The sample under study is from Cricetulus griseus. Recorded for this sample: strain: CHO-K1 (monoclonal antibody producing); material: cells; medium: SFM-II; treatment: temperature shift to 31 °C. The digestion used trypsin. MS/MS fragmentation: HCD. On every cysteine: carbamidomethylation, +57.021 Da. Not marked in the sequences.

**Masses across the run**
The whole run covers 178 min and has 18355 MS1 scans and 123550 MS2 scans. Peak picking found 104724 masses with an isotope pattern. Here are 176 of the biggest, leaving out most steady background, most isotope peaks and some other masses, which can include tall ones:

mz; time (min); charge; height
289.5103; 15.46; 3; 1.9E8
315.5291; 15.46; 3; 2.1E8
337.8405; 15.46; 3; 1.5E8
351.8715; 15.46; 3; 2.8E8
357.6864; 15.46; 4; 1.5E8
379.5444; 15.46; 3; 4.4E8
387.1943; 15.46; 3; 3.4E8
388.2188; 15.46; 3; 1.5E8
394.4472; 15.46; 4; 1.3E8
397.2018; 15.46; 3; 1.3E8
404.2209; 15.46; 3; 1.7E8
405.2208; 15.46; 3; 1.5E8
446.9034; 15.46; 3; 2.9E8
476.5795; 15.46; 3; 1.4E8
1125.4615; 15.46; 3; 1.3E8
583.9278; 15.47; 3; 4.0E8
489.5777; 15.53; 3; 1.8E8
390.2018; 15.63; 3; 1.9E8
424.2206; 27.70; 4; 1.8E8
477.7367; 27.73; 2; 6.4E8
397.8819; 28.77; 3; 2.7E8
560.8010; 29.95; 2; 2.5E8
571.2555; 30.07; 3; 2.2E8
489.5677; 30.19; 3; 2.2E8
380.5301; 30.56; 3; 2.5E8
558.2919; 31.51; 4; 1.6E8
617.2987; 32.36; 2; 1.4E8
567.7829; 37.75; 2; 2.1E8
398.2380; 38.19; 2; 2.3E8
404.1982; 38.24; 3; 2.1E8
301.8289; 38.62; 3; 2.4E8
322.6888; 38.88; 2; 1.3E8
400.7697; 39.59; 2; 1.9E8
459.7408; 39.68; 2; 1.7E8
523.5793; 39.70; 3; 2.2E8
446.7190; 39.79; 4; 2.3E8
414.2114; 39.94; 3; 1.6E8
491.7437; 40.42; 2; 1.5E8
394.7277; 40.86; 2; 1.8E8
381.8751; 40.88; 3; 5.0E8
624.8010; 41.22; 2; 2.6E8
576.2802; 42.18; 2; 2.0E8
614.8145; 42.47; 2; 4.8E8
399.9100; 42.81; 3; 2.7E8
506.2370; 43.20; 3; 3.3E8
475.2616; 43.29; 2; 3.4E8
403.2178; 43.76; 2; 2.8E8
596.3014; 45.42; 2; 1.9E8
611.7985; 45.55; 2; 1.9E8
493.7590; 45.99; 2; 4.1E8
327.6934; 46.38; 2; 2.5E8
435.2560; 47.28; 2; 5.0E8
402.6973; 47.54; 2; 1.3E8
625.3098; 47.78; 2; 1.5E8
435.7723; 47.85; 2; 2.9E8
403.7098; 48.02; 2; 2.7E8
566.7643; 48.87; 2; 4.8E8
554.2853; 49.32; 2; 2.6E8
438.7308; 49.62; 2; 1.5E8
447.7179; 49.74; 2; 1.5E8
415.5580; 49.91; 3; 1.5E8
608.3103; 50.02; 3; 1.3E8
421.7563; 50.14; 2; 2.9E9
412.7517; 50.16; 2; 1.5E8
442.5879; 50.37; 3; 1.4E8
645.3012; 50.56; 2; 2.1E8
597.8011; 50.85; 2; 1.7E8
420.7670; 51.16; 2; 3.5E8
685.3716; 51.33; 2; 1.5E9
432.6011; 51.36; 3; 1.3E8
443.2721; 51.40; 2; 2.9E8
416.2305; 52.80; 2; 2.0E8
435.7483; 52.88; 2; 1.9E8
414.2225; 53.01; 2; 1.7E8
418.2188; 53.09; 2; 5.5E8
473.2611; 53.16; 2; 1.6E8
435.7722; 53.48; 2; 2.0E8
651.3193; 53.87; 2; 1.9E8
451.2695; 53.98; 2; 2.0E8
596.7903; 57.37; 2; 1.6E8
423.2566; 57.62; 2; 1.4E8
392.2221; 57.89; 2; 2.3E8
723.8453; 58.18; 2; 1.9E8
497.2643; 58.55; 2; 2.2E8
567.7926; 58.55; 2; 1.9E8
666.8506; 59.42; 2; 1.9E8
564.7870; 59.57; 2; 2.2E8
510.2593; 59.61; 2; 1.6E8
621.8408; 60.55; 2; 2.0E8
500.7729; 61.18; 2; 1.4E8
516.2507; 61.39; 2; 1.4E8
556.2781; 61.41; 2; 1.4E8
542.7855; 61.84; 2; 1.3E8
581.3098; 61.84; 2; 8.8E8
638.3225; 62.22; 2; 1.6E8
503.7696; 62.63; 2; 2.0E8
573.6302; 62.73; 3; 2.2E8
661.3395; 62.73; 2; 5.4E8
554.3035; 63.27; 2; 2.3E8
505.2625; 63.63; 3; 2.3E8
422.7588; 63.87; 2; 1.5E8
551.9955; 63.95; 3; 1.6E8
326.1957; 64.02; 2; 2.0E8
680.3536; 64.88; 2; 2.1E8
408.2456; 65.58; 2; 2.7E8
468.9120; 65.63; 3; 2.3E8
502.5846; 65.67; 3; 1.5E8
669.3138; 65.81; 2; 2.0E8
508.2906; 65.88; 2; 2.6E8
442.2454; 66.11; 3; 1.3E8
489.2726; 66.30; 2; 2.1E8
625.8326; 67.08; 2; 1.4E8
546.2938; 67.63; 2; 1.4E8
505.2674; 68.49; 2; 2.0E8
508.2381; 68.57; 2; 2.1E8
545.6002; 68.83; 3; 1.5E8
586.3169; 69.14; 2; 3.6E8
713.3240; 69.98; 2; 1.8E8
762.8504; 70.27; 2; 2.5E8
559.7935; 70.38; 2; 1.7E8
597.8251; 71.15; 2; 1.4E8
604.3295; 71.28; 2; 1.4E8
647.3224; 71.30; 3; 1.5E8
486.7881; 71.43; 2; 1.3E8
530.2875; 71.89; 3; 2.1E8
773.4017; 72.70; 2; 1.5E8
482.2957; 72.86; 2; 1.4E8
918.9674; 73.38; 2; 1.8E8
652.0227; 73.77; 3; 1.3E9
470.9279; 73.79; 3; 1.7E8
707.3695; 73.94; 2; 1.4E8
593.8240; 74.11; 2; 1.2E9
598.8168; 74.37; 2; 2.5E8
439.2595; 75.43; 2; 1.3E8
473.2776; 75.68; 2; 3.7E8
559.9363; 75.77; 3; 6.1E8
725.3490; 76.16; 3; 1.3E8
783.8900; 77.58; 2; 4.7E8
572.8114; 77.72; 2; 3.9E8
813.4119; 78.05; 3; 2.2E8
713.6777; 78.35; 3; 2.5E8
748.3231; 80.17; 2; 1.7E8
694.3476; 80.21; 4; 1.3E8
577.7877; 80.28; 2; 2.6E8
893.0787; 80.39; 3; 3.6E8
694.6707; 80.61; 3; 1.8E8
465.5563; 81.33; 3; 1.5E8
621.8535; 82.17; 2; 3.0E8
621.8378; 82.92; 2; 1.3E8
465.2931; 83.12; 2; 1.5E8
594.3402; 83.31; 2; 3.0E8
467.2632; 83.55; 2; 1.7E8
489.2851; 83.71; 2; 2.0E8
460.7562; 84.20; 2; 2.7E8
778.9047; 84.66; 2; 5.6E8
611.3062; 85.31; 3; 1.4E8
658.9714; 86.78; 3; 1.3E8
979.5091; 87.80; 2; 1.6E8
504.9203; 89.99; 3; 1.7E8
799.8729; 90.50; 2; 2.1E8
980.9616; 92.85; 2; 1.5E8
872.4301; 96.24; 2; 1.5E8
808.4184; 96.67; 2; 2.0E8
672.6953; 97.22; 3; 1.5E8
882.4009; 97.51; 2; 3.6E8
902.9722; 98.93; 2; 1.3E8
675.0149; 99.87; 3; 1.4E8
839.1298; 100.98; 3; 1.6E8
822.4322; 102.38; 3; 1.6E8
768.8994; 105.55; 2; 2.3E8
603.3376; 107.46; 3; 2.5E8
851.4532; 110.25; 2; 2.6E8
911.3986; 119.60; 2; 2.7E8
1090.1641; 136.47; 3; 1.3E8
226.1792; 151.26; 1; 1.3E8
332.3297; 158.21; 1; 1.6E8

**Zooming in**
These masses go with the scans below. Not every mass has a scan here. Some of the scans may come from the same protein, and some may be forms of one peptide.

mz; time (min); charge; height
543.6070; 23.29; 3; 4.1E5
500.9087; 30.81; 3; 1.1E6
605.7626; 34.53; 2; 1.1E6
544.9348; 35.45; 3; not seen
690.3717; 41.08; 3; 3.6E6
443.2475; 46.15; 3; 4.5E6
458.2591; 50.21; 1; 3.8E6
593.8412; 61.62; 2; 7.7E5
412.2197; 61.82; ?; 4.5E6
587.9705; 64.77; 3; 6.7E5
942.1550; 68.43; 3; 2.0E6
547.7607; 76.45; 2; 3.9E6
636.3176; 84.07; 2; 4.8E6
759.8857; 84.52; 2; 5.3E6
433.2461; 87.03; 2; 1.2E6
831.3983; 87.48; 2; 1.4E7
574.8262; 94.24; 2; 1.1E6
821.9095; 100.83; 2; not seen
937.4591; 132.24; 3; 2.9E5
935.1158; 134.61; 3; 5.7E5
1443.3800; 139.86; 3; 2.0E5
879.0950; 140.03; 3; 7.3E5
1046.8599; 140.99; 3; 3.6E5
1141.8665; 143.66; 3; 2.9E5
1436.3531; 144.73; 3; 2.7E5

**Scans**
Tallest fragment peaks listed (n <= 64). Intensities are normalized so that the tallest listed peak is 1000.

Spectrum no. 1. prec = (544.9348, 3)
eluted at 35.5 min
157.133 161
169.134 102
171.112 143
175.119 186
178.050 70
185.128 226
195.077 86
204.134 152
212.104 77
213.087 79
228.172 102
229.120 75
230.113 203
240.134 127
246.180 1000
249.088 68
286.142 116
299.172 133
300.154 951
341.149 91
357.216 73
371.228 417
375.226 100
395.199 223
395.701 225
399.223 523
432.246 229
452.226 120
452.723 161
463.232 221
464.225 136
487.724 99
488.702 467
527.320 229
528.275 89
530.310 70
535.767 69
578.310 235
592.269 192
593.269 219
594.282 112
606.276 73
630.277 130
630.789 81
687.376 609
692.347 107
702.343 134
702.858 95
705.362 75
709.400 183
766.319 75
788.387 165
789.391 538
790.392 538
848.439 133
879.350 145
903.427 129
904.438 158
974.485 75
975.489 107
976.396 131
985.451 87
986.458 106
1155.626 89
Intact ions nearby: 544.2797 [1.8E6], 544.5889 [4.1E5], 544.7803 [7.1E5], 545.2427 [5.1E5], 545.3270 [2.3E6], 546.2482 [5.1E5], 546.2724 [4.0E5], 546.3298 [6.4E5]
Top hit: SPTISDKNSQERDR
Conf.: 90%
From: Zinc finger protein 609 (Znf609, A0A8C2MRW4)
Fragment ions:
y6	790.392
b4	399.223
y6++	395.701
y1	175.119
y7++	452.723
y7	904.438
b3	286.142
b11++	594.282

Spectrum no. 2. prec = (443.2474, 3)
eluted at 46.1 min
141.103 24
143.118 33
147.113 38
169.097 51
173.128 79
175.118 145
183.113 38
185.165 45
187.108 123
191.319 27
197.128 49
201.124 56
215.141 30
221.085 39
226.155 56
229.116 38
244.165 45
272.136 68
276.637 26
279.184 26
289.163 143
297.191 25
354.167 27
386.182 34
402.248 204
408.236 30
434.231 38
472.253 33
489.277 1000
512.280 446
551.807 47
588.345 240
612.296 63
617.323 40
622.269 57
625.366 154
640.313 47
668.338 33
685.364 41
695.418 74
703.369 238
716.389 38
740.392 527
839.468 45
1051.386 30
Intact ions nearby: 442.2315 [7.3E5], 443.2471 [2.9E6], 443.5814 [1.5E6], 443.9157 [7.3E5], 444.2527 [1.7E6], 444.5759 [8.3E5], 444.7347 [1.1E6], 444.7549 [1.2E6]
Top hit: KPASGALDVSLNR
Conf.: 99%
From: COP9 signalosome complex subunit 8 (Cops8, G3IHZ2)
Fragment ions:
y4	489.277
b8	740.392
b6	512.280
y5	588.345
y6	703.369
y3	402.248
b7	625.366
y1	175.118
y2	289.163
int. VS	187.108
int. SL-CO	173.128
y2-NH3	272.136
int. SL	201.124
b2	226.155
int. PA	169.097
b9	839.468
y6-H2O	685.364
int. LD	229.116
int. SL-H2O	183.113
y4-NH3	472.253
b3-H2O	279.184
b3	297.191
int. PA-CO	141.103

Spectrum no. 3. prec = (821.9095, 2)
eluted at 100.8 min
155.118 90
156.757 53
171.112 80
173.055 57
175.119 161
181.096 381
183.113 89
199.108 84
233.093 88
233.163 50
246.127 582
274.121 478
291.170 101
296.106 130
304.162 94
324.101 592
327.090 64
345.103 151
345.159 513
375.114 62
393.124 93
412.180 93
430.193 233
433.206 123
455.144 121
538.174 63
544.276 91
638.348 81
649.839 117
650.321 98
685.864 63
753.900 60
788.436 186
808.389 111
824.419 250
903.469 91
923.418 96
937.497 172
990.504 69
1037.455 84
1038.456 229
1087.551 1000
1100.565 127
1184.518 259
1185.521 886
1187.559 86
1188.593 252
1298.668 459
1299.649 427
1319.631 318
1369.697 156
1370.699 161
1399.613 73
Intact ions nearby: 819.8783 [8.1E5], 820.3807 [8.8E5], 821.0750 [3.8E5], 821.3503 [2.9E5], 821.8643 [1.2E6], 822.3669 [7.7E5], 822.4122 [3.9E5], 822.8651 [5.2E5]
Top hit: CLAPTYLGEFSLSGK
Conf.: 99%
From: Deoxyhypusine synthase (Dhps, G3HCV7)
Fragment ions:
a2	246.127
b3	345.159
b2	274.121
y12	1298.668
y8	824.419
y9	937.497
y13 isotope	1370.699
y13	1369.697
y10	1100.565
y12++	649.839
y3	291.170
y6	638.348
Apparently also in the isolation window: GDDGIFDDNFIEER, charge 2, m/z 821.35; its peaks: b2 173.055, y1 175.119, y2 304.162, b4 345.103, y3 433.206, y8 1037.455, y9 1184.518

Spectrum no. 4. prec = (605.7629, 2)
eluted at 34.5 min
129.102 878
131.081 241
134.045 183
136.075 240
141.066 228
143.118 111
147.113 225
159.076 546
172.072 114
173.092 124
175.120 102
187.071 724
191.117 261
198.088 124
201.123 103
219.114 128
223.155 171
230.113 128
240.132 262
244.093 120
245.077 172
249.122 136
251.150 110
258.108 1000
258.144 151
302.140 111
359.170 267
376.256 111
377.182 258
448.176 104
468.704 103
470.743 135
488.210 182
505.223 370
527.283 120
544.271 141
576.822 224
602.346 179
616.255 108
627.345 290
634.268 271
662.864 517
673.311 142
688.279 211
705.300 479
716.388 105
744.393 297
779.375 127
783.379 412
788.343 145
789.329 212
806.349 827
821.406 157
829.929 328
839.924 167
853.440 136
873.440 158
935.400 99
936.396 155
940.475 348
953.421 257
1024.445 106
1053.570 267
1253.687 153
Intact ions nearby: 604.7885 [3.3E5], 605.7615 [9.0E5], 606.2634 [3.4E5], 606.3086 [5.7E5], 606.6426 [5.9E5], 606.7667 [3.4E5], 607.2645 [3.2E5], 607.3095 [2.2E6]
Top hit: ADAFTAEKNED
Conf.: 99%
From: Deoxyhypusine synthase (Dhps, G3HCV7)
Fragment ions:
b3	258.108
y7	806.349
b2	187.071
a2	159.076
y6	705.300
y4	505.223
y5	634.268
int. EK-H2O	240.132
int. AF-CO	191.117
y8	953.421
y7-NH3	789.329
y6-NH3	688.279
y1	134.045
b5-H2O	488.210
y2-H2O	245.077
y8-NH3	936.396
int. EK	258.144
y7-H2O	788.343
int. FT	249.122
a3	230.113
int. AF	219.114
int. TA	173.092
int. NE	244.093
y5-H2O	616.255
y9	1024.445
y8-NH3++	468.704
y8-H2O	935.400
Apparently also in the isolation window: ASGNYATVISHNPETKK, charge 3, m/z 606.31; its peaks: y1 147.113, y3 376.256, y5 602.346, y6 716.388, y8 940.475, y9 1053.570, y11 1253.687

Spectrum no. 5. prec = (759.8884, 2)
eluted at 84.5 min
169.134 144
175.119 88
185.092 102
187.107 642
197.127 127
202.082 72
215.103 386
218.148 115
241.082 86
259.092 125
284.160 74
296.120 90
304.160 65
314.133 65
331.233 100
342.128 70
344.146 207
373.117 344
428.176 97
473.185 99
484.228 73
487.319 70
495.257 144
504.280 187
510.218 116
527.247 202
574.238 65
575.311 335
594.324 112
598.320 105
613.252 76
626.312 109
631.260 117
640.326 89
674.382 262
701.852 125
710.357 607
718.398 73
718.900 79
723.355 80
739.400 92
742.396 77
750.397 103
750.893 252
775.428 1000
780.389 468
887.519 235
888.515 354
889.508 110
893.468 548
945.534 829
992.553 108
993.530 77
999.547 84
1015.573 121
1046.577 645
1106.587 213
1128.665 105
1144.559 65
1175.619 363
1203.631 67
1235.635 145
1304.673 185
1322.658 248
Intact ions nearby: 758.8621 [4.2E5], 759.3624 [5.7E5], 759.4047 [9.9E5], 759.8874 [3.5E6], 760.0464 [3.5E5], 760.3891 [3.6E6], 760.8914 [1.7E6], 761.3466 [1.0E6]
Top hit: DVEETGITVASLER
Conf.: 90%
From: Zinc finger CCCH domain-containing protein 15 (Zc3h15, A0A3L7HGA2)
Fragment ions:
y7	775.428
y9	945.534
y10	1046.577
a2	187.107
b2	215.103
y11	1175.619
y8	888.515
y5	575.311
y6	674.382
parent-H2O++	750.893
b3	344.146
y4	504.280
y12	1304.673
int. EE	259.092
b6	631.260
b4	473.185
y1	175.119
int. EE-H2O	241.082
b6-H2O	613.252
y2	304.160
b5	574.238

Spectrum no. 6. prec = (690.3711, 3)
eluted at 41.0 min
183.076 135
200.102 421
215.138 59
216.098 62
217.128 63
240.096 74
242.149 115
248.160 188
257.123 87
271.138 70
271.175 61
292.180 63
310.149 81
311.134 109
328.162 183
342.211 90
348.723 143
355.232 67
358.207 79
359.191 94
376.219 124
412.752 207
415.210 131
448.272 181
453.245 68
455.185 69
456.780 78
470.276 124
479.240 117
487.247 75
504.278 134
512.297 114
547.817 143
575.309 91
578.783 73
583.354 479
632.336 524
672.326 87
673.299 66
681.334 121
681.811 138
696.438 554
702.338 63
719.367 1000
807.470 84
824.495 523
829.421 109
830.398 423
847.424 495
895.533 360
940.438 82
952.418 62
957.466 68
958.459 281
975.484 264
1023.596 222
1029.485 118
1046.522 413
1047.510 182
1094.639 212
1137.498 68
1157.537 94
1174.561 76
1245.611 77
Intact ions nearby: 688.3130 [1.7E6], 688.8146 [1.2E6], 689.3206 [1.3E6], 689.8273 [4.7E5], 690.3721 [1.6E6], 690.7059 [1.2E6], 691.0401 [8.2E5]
Top hit: KAAAQLLQAQAQQSGAQQTK
Conf.: 99%
From: Septin (Septin11, A0A9J7J874)
Fragment ions:
y7	719.367
b7	696.438
y6	632.336
b8	824.495
y8	847.424
b6	583.354
y8-NH3	830.398
int. AQ	200.102
y10	1046.522
b9	895.533
y9-NH3	958.459
y9	975.484
b10	1023.596
b11	1094.639
b8++	412.752
y2	248.160
int. QAQ	328.162
b9++	448.272
b11++	547.817
b7++	348.723
y4	504.278
y8-H2O++	415.210
y3	376.219
b5	470.276
y10-NH3	1029.485
y9-H2O++	479.240
int. QL	242.149
b10++	512.297
y8-H2O	829.421
y11-NH3	1157.537
y3-NH3	359.191
y5	575.309
b4	342.211
int. QQ	257.123
b8-NH3	807.470
y3-H2O	358.207
y12	1245.611
y11	1174.561
y4-NH3	487.247
y11-H2O++	578.783
int. AAQ	271.138
b5-NH3	453.245
y9-H2O	957.466
int. QLL	355.232
y7-NH3	702.338
b6++	292.180
int. QS	216.098
b3	271.175

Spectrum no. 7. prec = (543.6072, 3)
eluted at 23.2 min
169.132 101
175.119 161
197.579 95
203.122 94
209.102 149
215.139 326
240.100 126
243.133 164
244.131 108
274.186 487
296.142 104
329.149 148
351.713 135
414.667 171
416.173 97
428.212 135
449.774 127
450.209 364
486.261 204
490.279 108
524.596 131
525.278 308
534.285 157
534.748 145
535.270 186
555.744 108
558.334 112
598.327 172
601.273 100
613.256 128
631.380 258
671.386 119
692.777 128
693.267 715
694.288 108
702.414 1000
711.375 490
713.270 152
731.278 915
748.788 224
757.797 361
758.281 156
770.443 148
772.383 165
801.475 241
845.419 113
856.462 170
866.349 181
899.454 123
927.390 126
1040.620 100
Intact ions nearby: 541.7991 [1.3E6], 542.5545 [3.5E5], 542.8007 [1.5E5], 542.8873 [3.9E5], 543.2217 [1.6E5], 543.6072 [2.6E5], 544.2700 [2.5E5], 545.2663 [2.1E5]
Top hit: GDDKEEGPVAEQVKK
Conf.: 90%
From: Ataxin 2-like (A0A8C2MF05)
Fragment ions:
y6	702.414
b7	731.278
y5	631.380
y7	801.475
y11-H2O++	598.327
b8++	414.667
y10-NH3++	534.285
b7-H2O	713.270
y6++	351.713
int. VAEQ	428.212
y14+++	524.596
y8++	449.774
b9	927.390
b11-NH3++	555.744
b4	416.173

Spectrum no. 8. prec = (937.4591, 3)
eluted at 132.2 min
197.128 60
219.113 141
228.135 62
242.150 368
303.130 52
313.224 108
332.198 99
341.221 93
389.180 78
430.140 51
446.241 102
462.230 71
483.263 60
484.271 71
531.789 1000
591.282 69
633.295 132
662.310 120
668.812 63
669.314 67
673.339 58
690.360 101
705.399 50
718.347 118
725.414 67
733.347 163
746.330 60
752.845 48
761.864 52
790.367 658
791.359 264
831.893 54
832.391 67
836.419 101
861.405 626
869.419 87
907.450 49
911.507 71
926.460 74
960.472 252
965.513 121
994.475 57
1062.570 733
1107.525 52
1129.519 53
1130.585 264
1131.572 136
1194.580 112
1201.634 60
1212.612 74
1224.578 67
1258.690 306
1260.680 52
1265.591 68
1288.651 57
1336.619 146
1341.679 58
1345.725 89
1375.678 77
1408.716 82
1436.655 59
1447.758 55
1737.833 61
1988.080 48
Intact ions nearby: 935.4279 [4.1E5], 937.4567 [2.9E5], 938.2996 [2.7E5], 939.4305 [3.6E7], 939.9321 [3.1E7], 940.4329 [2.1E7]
Top hit: AFLNPFPDYEAAVSSAGLVAGAAEETGR
Conf.: 99%
From: LanC-like protein 2 (Lancl2, A0A8C2N5P5)
Fragment ions:
y8	790.367
y9	861.405
int. AAV	242.150
y12	1130.585
y10	960.472
y7	733.347
b12	1336.619
b2	219.113
y6	662.310
b4	446.241
b6	690.360
b3	332.198
int. AGLV	341.221
y15	1375.678
y4	462.230
b11	1265.591
int. VAG	228.135
b17	1737.833
b6-NH3	673.339
y14	1288.651
int. SSAG	303.130

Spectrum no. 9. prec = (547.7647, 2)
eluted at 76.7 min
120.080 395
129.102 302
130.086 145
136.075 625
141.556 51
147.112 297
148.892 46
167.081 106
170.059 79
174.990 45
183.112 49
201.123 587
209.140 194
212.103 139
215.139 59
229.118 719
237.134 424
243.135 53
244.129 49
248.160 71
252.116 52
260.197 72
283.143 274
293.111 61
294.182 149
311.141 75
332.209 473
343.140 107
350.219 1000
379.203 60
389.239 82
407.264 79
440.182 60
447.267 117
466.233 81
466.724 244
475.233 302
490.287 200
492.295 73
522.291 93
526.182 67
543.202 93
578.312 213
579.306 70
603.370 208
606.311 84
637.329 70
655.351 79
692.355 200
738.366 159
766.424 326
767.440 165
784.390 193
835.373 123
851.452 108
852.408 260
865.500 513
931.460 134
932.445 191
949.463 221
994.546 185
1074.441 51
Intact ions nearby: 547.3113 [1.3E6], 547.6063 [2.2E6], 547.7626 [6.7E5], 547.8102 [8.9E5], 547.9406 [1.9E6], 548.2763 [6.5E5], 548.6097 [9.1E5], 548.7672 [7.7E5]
Top hit: YFEYIMTK
Conf.: 99%
From: Prolyl 4-hydroxylase subunit alpha-1 (P4ha1, A0A8C2QE13)
Fragment ions:
imm Y	136.075
imm F	120.080
y1-H2O	129.102
y1	147.112
a2	283.143
y6	784.390
y1-NH3	130.086
y7	931.460
y7++	466.233
y5	655.351
b2	311.141
y4	492.295
y2	248.160
y5-H2O	637.329
y3	379.203
b3	440.182
Apparently also in the isolation window: HVIPMNPNTDDLFK, charge 3, m/z 547.61; its peaks: b2 237.134, y2 294.182, b3 350.219, y3 407.264, y4 522.291, b5 578.312, b6 692.355, y6 738.366, y7 852.408, y8 949.463

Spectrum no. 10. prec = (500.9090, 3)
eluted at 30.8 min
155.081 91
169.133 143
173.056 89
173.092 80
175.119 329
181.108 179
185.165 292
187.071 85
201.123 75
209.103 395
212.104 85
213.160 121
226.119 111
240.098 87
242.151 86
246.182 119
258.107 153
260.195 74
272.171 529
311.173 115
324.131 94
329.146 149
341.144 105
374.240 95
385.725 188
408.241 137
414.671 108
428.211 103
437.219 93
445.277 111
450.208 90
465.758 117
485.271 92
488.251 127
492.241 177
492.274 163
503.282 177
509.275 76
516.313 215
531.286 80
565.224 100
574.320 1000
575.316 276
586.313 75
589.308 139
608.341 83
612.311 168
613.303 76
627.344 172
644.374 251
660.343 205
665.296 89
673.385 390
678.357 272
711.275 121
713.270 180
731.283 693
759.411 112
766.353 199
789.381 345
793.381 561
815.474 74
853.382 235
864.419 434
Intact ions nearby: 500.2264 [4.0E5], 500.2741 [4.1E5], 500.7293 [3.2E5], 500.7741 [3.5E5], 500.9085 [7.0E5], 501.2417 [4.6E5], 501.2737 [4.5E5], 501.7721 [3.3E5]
Relative to scan 7, this peptide measures about 128.09 Da lighter. Shared peaks include that scan's b7 and b8++. Shifted by that mass, divided by the ion's charge: scan 7's y5 to 503.282 (y4 here), y6 to 574.320 (y5 here), y7 to 673.385 (y6 here), y8++ to 385.725 (y7++ here).
Top hit: GDDKEEGPVAEQVK
Conf.: 99%
From: Ataxin 2-like (A0A8C2MF05)
Fragment ions:
y5	574.320
b7	731.283
y6	673.385
y7++	385.725
b7-H2O	713.270
y4	503.282
int. AEQ	329.146
y2	246.182
b8++	414.671
int. VAEQ	428.211
y3	374.240
y4-H2O	485.271
b2	173.056

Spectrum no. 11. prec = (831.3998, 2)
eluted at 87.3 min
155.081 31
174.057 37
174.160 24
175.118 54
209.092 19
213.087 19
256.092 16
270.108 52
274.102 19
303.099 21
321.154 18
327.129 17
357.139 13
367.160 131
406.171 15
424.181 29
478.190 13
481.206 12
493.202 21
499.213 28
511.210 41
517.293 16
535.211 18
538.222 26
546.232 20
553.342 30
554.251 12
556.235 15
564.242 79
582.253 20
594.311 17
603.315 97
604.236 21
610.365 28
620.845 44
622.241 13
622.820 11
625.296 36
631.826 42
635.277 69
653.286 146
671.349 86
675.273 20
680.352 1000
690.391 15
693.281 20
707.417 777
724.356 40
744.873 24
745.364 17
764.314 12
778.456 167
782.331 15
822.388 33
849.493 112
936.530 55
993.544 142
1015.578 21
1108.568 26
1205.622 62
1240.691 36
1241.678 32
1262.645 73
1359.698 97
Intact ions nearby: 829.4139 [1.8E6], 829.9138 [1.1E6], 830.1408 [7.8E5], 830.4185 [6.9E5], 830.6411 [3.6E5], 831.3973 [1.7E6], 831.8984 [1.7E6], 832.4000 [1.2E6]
Top hit: (+42.01)-MEPGPDGSAAPGPPAIR
Conf.: 99%
From: Spermidine synthase (Srm, A0A8C2M5T6)
Fragment ions:
y15++	680.352
y7	707.417
y8	778.456
y11	993.544
int. PGPD	367.160
y9	849.493
y13++	603.315
y15	1359.698
y15-H2O++	671.349
y14	1262.645
y13	1205.622
y10	936.530
y1	175.118
int. GPD	270.108
y14++	631.826
int. PGPDGS	511.210
b1	174.057
parent-H2O++	822.388
int. PG	155.081
y5	553.342
int. PGPDG	424.181
y6	610.365
int. PDGSAA	499.213
y12	1108.568
y16++	744.873
b2	303.099
int. PD	213.087
y13-H2O++	594.311
int. GPDG	327.129
y7-NH3	690.391
int. PDGS	357.139
y14-H2O++	622.820

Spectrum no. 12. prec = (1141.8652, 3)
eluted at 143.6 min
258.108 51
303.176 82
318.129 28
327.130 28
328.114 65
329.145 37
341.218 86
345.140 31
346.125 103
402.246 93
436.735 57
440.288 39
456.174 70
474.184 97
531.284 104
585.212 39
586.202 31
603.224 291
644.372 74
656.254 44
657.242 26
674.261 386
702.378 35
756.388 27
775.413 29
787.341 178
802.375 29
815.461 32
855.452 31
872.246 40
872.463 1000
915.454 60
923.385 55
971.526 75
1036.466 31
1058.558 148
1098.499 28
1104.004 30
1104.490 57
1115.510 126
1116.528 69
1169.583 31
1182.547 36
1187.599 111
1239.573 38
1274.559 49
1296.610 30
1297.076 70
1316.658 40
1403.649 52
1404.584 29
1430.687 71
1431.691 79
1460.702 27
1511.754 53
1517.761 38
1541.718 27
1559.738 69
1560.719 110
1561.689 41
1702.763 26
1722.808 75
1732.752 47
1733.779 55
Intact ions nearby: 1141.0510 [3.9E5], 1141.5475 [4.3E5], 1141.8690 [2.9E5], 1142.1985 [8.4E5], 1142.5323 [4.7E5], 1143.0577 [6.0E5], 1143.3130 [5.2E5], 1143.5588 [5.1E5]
Top hit: (+42.01)-SDTQEAISQLLDMNLYENEESVPMIEGGLR
Conf.: 99%
From: tRNA (guanine(6)-N(2))-methyltransferase THUMP3 (Thumpd3, A0A8C2QP91)
Fragment ions:
y8	872.463
b6	674.261
b5	603.224
b7	787.341
y10	1058.558
b10	1115.510
y11	1187.599
y5	531.284
b3	346.125
b4	474.184
y4	402.246
y13 isotope	1431.691
y15	1722.808
y9	971.526
y6	644.372
y13	1430.687
b4-H2O	456.174
y14	1559.738
b3-H2O	328.114
y8++	436.735
int. QE	258.108
b6-H2O	656.254
y12	1316.658
b5-H2O	585.212
int. QEA	329.145
int. DTQ	345.140
y8-NH3	855.452
y11-H2O	1169.583
b5-NH3	586.202
y7	775.413
y19++	1098.499
a3	318.129
int. DTQ-H2O	327.130
y14-H2O	1541.718
b6-NH3	657.242

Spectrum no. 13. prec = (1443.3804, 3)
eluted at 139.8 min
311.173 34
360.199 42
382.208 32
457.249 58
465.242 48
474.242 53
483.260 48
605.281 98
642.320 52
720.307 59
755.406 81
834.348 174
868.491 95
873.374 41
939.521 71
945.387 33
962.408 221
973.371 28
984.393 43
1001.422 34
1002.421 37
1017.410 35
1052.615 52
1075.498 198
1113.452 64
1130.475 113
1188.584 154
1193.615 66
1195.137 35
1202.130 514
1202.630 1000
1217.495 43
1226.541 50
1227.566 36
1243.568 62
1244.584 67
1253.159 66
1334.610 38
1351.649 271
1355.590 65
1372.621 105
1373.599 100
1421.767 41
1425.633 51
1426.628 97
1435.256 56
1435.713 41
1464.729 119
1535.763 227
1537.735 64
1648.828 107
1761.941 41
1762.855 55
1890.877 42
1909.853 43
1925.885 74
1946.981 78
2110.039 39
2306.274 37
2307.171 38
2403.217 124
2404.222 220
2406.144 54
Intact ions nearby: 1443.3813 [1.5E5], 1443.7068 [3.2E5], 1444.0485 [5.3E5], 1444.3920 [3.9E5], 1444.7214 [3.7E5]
Top hit: LLDQCENQELEAPGGVATPPVYGQLLALYLLQNDMNNAR
Conf.: 99%
From: COP9 signalosome complex subunit 8 (Cops8, G3IHZ2)
Fragment ions:
y21++ isotope	1202.630
y21++	1202.130
y11	1351.649
y13	1535.763
y8	962.408
y21 isotope	2404.222
y9	1075.498
y7	834.348
y10	1188.584
y21	2403.217
y12	1464.729
b9	1130.475
y14	1648.828
b11	1372.621
y5	605.281
b12-NH3	1426.628
y17	1946.981
b18	1925.885
y21-NH3++	1193.615
b11-NH3	1355.590
b9-NH3	1113.452
b10	1243.568
y6	720.307
y4	474.242
int. PPVYGQ	642.320
b12-H2O	1425.633
b10-NH3	1226.541
b8-NH3	984.393
y3	360.199
b7	873.374
y15	1761.941
y18	2110.039
y11-NH3	1334.610
b8 isotope	1002.421
int. PGGV	311.173
b8	1001.422
y8-NH3	945.387
int. PGGVA	382.208

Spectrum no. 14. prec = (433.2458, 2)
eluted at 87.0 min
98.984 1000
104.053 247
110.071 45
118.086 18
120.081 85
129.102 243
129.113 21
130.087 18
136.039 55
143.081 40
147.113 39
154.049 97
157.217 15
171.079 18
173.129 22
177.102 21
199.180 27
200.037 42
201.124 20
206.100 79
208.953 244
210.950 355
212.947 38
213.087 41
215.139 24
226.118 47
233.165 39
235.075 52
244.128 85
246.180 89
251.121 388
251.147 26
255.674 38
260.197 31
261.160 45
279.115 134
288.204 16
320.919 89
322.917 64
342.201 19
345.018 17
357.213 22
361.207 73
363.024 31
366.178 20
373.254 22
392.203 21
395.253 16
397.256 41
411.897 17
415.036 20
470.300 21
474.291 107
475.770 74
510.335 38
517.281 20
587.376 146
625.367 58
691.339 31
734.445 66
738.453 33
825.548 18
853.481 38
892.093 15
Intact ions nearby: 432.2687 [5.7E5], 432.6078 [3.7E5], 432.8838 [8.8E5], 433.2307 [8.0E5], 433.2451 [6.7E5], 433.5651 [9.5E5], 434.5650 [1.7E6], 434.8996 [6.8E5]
Top hit: MFILDKV
Conf.: 99%
From: Calcium-transporting ATPase (Atp2a2, A0A8C2LKN4)
Fragment ions:
a2	251.121
imm M	104.053
y5	587.376
b2	279.115
y4	474.291
y2	246.180
imm F	120.081
y3	361.207
y6	734.445
int. LDK	357.213
b3	392.203
int. ILDK	470.300
int. ILD	342.201
y1	118.086

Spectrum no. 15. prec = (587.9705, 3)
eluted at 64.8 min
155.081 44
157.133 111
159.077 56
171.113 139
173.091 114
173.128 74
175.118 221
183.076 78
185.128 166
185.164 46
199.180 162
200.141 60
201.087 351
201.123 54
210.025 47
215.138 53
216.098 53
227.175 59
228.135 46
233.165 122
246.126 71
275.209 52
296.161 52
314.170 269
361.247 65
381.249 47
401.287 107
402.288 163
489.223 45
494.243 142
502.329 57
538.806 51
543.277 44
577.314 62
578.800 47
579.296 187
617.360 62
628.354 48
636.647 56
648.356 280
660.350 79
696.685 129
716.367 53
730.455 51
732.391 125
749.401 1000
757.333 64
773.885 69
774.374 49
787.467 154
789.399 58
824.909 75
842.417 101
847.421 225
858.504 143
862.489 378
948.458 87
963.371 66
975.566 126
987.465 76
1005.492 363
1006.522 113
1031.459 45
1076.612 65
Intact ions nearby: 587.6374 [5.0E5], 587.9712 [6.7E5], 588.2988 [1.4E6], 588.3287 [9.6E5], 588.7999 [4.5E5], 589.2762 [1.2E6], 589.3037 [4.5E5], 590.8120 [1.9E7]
Top hit: unknown
Seems to contain ions of: GLGTDDDTLIR, charge 2, m/z 588.30; its peaks: b2 171.113, y1 175.118, b3 228.135, y3 401.287, y5 617.360, y6 732.391, y7 847.421, y8 948.458, y9 1005.492

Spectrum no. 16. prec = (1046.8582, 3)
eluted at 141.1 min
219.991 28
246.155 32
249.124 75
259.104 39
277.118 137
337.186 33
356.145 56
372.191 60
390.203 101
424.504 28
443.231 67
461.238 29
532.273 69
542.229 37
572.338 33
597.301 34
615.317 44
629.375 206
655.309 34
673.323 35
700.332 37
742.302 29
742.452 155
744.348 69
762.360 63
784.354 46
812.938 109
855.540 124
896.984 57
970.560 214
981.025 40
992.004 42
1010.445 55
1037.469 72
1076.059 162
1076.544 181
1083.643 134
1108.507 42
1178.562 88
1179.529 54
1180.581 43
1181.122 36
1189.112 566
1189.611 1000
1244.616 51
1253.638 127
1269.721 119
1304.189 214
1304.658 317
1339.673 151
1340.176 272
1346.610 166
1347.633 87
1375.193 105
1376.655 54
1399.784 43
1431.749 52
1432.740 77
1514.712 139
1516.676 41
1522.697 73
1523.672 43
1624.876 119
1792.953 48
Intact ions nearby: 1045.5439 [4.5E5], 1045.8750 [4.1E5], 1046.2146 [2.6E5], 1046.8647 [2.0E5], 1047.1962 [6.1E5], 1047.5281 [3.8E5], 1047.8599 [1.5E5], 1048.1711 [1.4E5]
Top hit: EFLAATEPEPAPAPAPEEWLDILGNGLLR and a sodium ion in place of a proton (+21.982 Da), position not fixed by the fragments
Conf.: 90%
From: peptidylprolyl isomerase (Fkbp8, G3H495)
Fragment ions:
y22++ isotope	1189.611
y22++	1189.112
y25++ isotope	1340.176
y9	970.560
y6	629.375
b13	1346.610
y7	742.452
y25++	1339.673
b15	1514.712
b2	277.118
y10	1083.643
y23++	1253.638
y8	855.540
y11	1269.721
y14	1624.876
y14++	812.938
y26++	1375.193
b3	390.203
a2	249.124
b5	532.273
b7-H2O	744.348
b4-H2O	443.231
b7	762.360
b3-H2O	372.191
y16++	896.984
int. PEE	356.145
b9	1010.445
y27++	1431.749
y23-H2O++	1244.616
y16	1792.953
b6-H2O	615.317
y22-NH3++	1180.581
y18++	981.025
b2-H2O	259.104
int. PEEWL	655.309
int. PAPA	337.186
b4	461.238

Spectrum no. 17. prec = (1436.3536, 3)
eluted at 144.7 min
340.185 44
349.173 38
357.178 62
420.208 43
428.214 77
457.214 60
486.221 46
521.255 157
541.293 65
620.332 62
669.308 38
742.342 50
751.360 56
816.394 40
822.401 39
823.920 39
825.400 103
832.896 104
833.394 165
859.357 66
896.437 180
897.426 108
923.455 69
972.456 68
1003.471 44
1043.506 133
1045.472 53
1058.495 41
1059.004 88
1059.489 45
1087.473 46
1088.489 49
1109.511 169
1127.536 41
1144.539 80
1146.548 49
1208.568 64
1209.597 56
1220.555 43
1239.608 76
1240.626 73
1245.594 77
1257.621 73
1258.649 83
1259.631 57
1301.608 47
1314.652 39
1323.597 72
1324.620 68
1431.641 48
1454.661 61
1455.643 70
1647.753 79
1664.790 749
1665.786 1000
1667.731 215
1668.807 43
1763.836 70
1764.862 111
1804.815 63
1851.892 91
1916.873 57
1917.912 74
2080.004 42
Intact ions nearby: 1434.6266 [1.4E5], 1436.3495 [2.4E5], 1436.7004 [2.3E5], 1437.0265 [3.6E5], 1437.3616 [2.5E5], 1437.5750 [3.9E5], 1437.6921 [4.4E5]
Top hit: VQEEPELAFTLGDCDVIQALDLSVPLMDVGETAMVTADSK
Conf.: 99%
From: peptidylprolyl isomerase (Fkbp8, G3H495)
Fragment ions:
y16 isotope	1665.786
y16	1664.790
b8	896.437
y11	1109.511
y16++ isotope	833.394
y5	521.255
b9	1043.506
y16++	832.896
b7	825.400
b10	1144.539
y16-NH3	1647.753
int. QALD	428.214
b11-H2O	1239.608
b11	1257.621
b11-NH3	1240.626
y13	1323.597
y17	1763.836
y9	923.455
y12	1208.568
y6	620.332
b3	357.178
y14	1454.661
int. PLMD	457.214
b17	1916.873
y7	751.360
b4	486.221
int. PEL	340.185
y4	420.208
b10-NH3	1127.536
b12	1314.652
y8	822.401
y3	349.173

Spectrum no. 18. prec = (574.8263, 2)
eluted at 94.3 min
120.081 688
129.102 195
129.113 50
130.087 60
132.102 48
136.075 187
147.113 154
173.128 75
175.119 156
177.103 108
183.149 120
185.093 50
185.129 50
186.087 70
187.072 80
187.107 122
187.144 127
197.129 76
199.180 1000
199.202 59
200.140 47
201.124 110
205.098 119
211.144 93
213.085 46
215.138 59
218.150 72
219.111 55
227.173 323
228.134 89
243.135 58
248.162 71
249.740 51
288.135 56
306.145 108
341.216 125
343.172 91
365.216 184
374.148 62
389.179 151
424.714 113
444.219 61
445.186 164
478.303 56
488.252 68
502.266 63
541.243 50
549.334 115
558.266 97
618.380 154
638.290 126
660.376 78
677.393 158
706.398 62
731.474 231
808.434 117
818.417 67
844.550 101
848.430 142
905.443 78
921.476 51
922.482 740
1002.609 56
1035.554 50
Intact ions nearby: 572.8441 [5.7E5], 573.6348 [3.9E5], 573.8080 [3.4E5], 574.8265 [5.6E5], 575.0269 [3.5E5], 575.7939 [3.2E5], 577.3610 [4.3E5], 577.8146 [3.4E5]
Top hit: LINMQAIFAK
Conf.: 99%
From: Deoxyhypusine synthase (Dhps, G3HCV7)
Fragment ions:
a2	199.180
y8	922.482
imm F	120.081
b2	227.173
y1-H2O	129.102
y3	365.216
int. NMQA	445.186
y6	677.393
y1	147.113
b3	341.216
y7	808.434
y5	549.334
y2-NH3	201.124
int. IN	228.134
y8-NH3	905.443
y6-NH3	660.376
y2	218.150
int. NMQ	374.148
y1-NH3	130.087
y4	478.303
int. FA	219.111
y9	1035.554
int. AI	185.129

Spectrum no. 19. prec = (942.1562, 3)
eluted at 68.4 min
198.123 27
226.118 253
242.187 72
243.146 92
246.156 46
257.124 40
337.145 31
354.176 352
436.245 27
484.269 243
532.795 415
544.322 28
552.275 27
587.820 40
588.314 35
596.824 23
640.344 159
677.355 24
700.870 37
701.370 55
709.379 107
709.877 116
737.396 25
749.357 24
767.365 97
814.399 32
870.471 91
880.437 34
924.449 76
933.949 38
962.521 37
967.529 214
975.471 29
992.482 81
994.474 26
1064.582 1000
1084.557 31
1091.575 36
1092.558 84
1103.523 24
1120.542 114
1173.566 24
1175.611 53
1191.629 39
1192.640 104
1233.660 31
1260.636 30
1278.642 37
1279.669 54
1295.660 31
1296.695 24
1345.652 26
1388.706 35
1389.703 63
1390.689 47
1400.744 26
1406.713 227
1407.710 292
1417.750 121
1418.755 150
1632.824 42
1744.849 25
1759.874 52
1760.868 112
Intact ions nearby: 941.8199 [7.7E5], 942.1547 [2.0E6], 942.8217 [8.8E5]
Top hit: (+43.01)-MLKPQPPQQTSQPQQPPPTQQAVAR
Conf.: 30%
Not ruled out: another sequence or form, probability 70%
From: Ataxin 2-like (A0A8C2MF05), if the peptide is right
Fragment ions:
y10	1064.582
y10++	532.795
int. PQQ	354.176
b12	1407.710
int. PQ	226.118
y9++	484.269
y9	967.529
y13 isotope	1418.755
y13	1417.750
y13++ isotope	709.877
b15	1760.868
y13++	709.379
y11	1192.640
y8	870.471
y20++	1092.558
int. LK	242.187
b12-H2O	1389.703
y13-NH3++ isotope	701.370
y2	246.156
b14	1632.824
int. QQ	257.124
y11-H2O++	587.820
y13-NH3++	700.870
y11-NH3++	588.314
y5	544.322
int. PPQQT	552.275
int. PQ-CO	198.123
y11++	596.824

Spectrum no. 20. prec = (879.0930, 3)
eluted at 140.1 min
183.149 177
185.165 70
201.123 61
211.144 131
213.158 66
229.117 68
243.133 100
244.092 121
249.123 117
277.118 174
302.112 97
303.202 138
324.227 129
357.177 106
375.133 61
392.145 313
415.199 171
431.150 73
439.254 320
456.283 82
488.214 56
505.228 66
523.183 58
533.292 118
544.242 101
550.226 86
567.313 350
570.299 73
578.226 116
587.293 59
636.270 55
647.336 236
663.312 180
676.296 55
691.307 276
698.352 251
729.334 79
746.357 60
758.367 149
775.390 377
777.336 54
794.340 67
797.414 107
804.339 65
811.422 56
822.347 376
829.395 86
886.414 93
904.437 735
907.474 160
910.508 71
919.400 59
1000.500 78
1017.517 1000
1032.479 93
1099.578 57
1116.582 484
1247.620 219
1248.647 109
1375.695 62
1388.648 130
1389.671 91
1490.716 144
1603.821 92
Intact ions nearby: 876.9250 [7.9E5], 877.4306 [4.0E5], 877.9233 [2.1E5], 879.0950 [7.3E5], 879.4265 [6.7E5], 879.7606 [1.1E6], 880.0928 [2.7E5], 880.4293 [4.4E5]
Top hit: FEDWLMPILDQMVLEQNTEGVK
Conf.: 99%
From: Deoxyhypusine synthase (Dhps, G3HCV7)
Fragment ions:
y9	1017.517
y8	904.437
y10	1116.582
y7	775.390
b6	822.347
int. PILDQ	567.313
int. PILD	439.254
b3	392.145
b5	691.307
int. PILDQM	698.352
y6	647.336
y11	1247.620
a5	663.312
int. PI-CO	183.149
b2	277.118
int. DWL	415.199
y16++	907.474
y7-NH3	758.367
y13	1490.716
y3	303.202
int. PI	211.144
b11	1388.648
int. PIL	324.227
int. DQ	244.092
y5	533.292
a2	249.123
b4	578.226
int. LDQ	357.177
int. EDWL	544.242
int. LE	243.133
int. DW	302.112
b8	1032.479
y8-H2O	886.414
y14	1603.821
a4	550.226
y9-NH3	1000.500
int. VL-CO	185.165
int. LD	229.117
int. VL	213.158
b6-H2O	804.339
y12	1375.695
int. LD-CO	201.123
int. DQM	375.133
b7	919.400
y10-NH3	1099.578
int. LDQM	488.214

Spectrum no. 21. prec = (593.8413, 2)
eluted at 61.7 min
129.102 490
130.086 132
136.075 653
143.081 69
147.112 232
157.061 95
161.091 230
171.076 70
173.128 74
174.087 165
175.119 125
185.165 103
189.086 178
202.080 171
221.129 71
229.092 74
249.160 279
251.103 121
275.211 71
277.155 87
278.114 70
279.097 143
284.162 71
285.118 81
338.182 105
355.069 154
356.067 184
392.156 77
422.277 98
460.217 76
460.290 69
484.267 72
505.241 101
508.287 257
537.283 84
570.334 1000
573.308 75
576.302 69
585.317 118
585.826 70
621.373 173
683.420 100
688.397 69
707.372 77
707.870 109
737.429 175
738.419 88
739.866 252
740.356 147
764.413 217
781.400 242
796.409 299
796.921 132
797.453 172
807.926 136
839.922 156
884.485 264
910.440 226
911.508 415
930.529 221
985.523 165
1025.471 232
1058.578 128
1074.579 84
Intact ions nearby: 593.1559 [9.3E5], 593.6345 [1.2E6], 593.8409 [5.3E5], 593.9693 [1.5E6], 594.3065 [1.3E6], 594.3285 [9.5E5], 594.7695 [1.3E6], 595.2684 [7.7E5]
Top hit: KQELLDALTR
Conf.: 90%
From: X-ray repair cross-complementing protein 6 (Xrcc6, A0A9J7FI19)
Fragment ions:
b8	911.508
b7-NH3	781.400
y8	930.529
y9	1058.578
y1	175.119
y6	688.397
y4	460.290
Apparently also in the isolation window: YDECLAVYR, charge 2, m/z 594.77; its peaks: b2 279.097, y2 338.182, y4 508.287, y5 621.373, y7 910.440, y8 1025.471

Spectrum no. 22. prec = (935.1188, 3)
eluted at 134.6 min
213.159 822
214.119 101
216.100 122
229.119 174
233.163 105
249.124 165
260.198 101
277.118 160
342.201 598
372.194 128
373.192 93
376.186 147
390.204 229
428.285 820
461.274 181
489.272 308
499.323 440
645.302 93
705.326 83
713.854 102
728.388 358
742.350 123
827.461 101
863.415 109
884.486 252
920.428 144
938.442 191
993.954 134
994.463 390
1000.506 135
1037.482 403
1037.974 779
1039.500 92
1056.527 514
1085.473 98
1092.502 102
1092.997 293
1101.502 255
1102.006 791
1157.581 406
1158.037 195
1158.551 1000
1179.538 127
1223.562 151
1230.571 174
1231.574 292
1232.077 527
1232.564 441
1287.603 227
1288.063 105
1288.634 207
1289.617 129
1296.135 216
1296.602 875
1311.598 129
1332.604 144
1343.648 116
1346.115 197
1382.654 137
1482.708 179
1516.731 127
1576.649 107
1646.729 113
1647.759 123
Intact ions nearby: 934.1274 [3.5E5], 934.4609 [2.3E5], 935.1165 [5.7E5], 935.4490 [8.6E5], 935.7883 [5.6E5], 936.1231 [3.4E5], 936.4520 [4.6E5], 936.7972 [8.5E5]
Top hit: IVEFLQSFDEITAMTGDGVNDAPALK plus a sodium ion in place of a proton (+21.982 Da), site not determined
Conf.: 90%
From: Calcium-transporting ATPase (Atp2a2, A0A8C2LKN4)
Fragment ions:
b2	213.159
y4	428.285
b3	342.201
y23++ isotope	1232.077
y11	1056.527
y5	499.323
y12	1157.581
y20++	1037.482
y7	728.388
b4	489.272
y21-NH3++	1092.997
y23++	1231.574
b9	1101.502
y9	884.486
int. EFL	390.204
y24-NH3++	1287.603
y13	1288.634
y22++	1158.037
a4	461.274
b10	1230.571
int. VE	229.119
int. EF-CO	249.124
int. EF	277.118
int. VEF	376.186
y18++	920.428
y19++	993.954
int. EFL-H2O	372.194
int. QS	216.100
b11	1343.648
y21-H2O++	1092.502
y8	827.461
int. VN	214.119
y2	260.198
y11-NH3	1039.500

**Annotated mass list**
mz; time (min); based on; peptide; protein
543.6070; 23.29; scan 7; GDDKEEGPVAEQVKK; Ataxin 2-like (A0A8C2MF05)
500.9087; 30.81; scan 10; GDDKEEGPVAEQVK; Ataxin 2-like (A0A8C2MF05)
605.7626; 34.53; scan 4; ADAFTAEKNED; Dhps
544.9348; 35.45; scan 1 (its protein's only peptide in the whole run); SPTISDKNSQERDR; Znf609 (rests on one peptide)
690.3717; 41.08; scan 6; KAAAQLLQAQAQQSGAQQTK; Septin11
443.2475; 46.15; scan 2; KPASGALDVSLNR; Cops8
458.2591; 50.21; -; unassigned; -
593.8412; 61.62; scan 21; KQELLDALTR; Xrcc6
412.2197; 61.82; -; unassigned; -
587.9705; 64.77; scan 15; unassigned; -
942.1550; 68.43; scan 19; (+43.01)-MLKPQPPQQTSQPQQPPPTQQAVAR (only a guess); Ataxin 2-like (A0A8C2MF05), if the peptide is right
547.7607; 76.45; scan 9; YFEYIMTK; P4ha1
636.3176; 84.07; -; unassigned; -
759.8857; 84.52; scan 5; DVEETGITVASLER; Zc3h15
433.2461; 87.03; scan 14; MFILDKV; Atp2a2
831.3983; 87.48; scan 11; (+42.01)-MEPGPDGSAAPGPPAIR; Srm
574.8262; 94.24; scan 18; LINMQAIFAK; Dhps
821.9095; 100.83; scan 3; CLAPTYLGEFSLSGK; Dhps
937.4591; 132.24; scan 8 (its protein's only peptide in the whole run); AFLNPFPDYEAAVSSAGLVAGAAEETGR; Lancl2 (rests on one peptide)
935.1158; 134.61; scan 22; IVEFLQSFDEITAMTGDGVNDAPALK and a sodium ion in place of a proton (+21.982 Da), position not fixed by the fragments; Atp2a2
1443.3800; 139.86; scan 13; LLDQCENQELEAPGGVATPPVYGQLLALYLLQNDMNNAR; Cops8
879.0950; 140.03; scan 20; FEDWLMPILDQMVLEQNTEGVK; Dhps
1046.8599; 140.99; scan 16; EFLAATEPEPAPAPAPEEWLDILGNGLLR + a sodium ion in place of a proton (+21.982 Da) (site open); Fkbp8
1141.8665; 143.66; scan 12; (+42.01)-SDTQEAISQLLDMNLYENEESVPMIEGGLR; Thumpd3
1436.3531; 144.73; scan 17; VQEEPELAFTLGDCDVIQALDLSVPLMDVGETAMVTADSK; Fkbp8

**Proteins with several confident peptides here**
- Scans 2 and 13: 2 peptides of COP9 signalosome complex subunit 8 (Cops8, G3IHZ2). These scans cover residues 16-54 and 166-178 of its 209 residues.
- Scans 3, 4, 18 and 20: 4 peptides of Deoxyhypusine synthase (Dhps, G3HCV7). These scans cover residues 142-156, 179-200, 265-274 and 359-369 of its 369 residues.
- Scans 7 and 10: 2 peptides of Ataxin 2-like (A0A8C2MF05). These scans cover residues 639-653 of its 1078 residues. Scan 19 may belong here too.
- Scans 14 and 22: 2 peptides of Calcium-transporting ATPase (Atp2a2, A0A8C2LKN4). These scans cover residues 366-372 and 686-711 of its 1042 residues.
- Scans 16 and 17: 2 peptides of peptidylprolyl isomerase (Fkbp8, G3H495). These scans cover residues 67-95 and 129-168 of its 405 residues.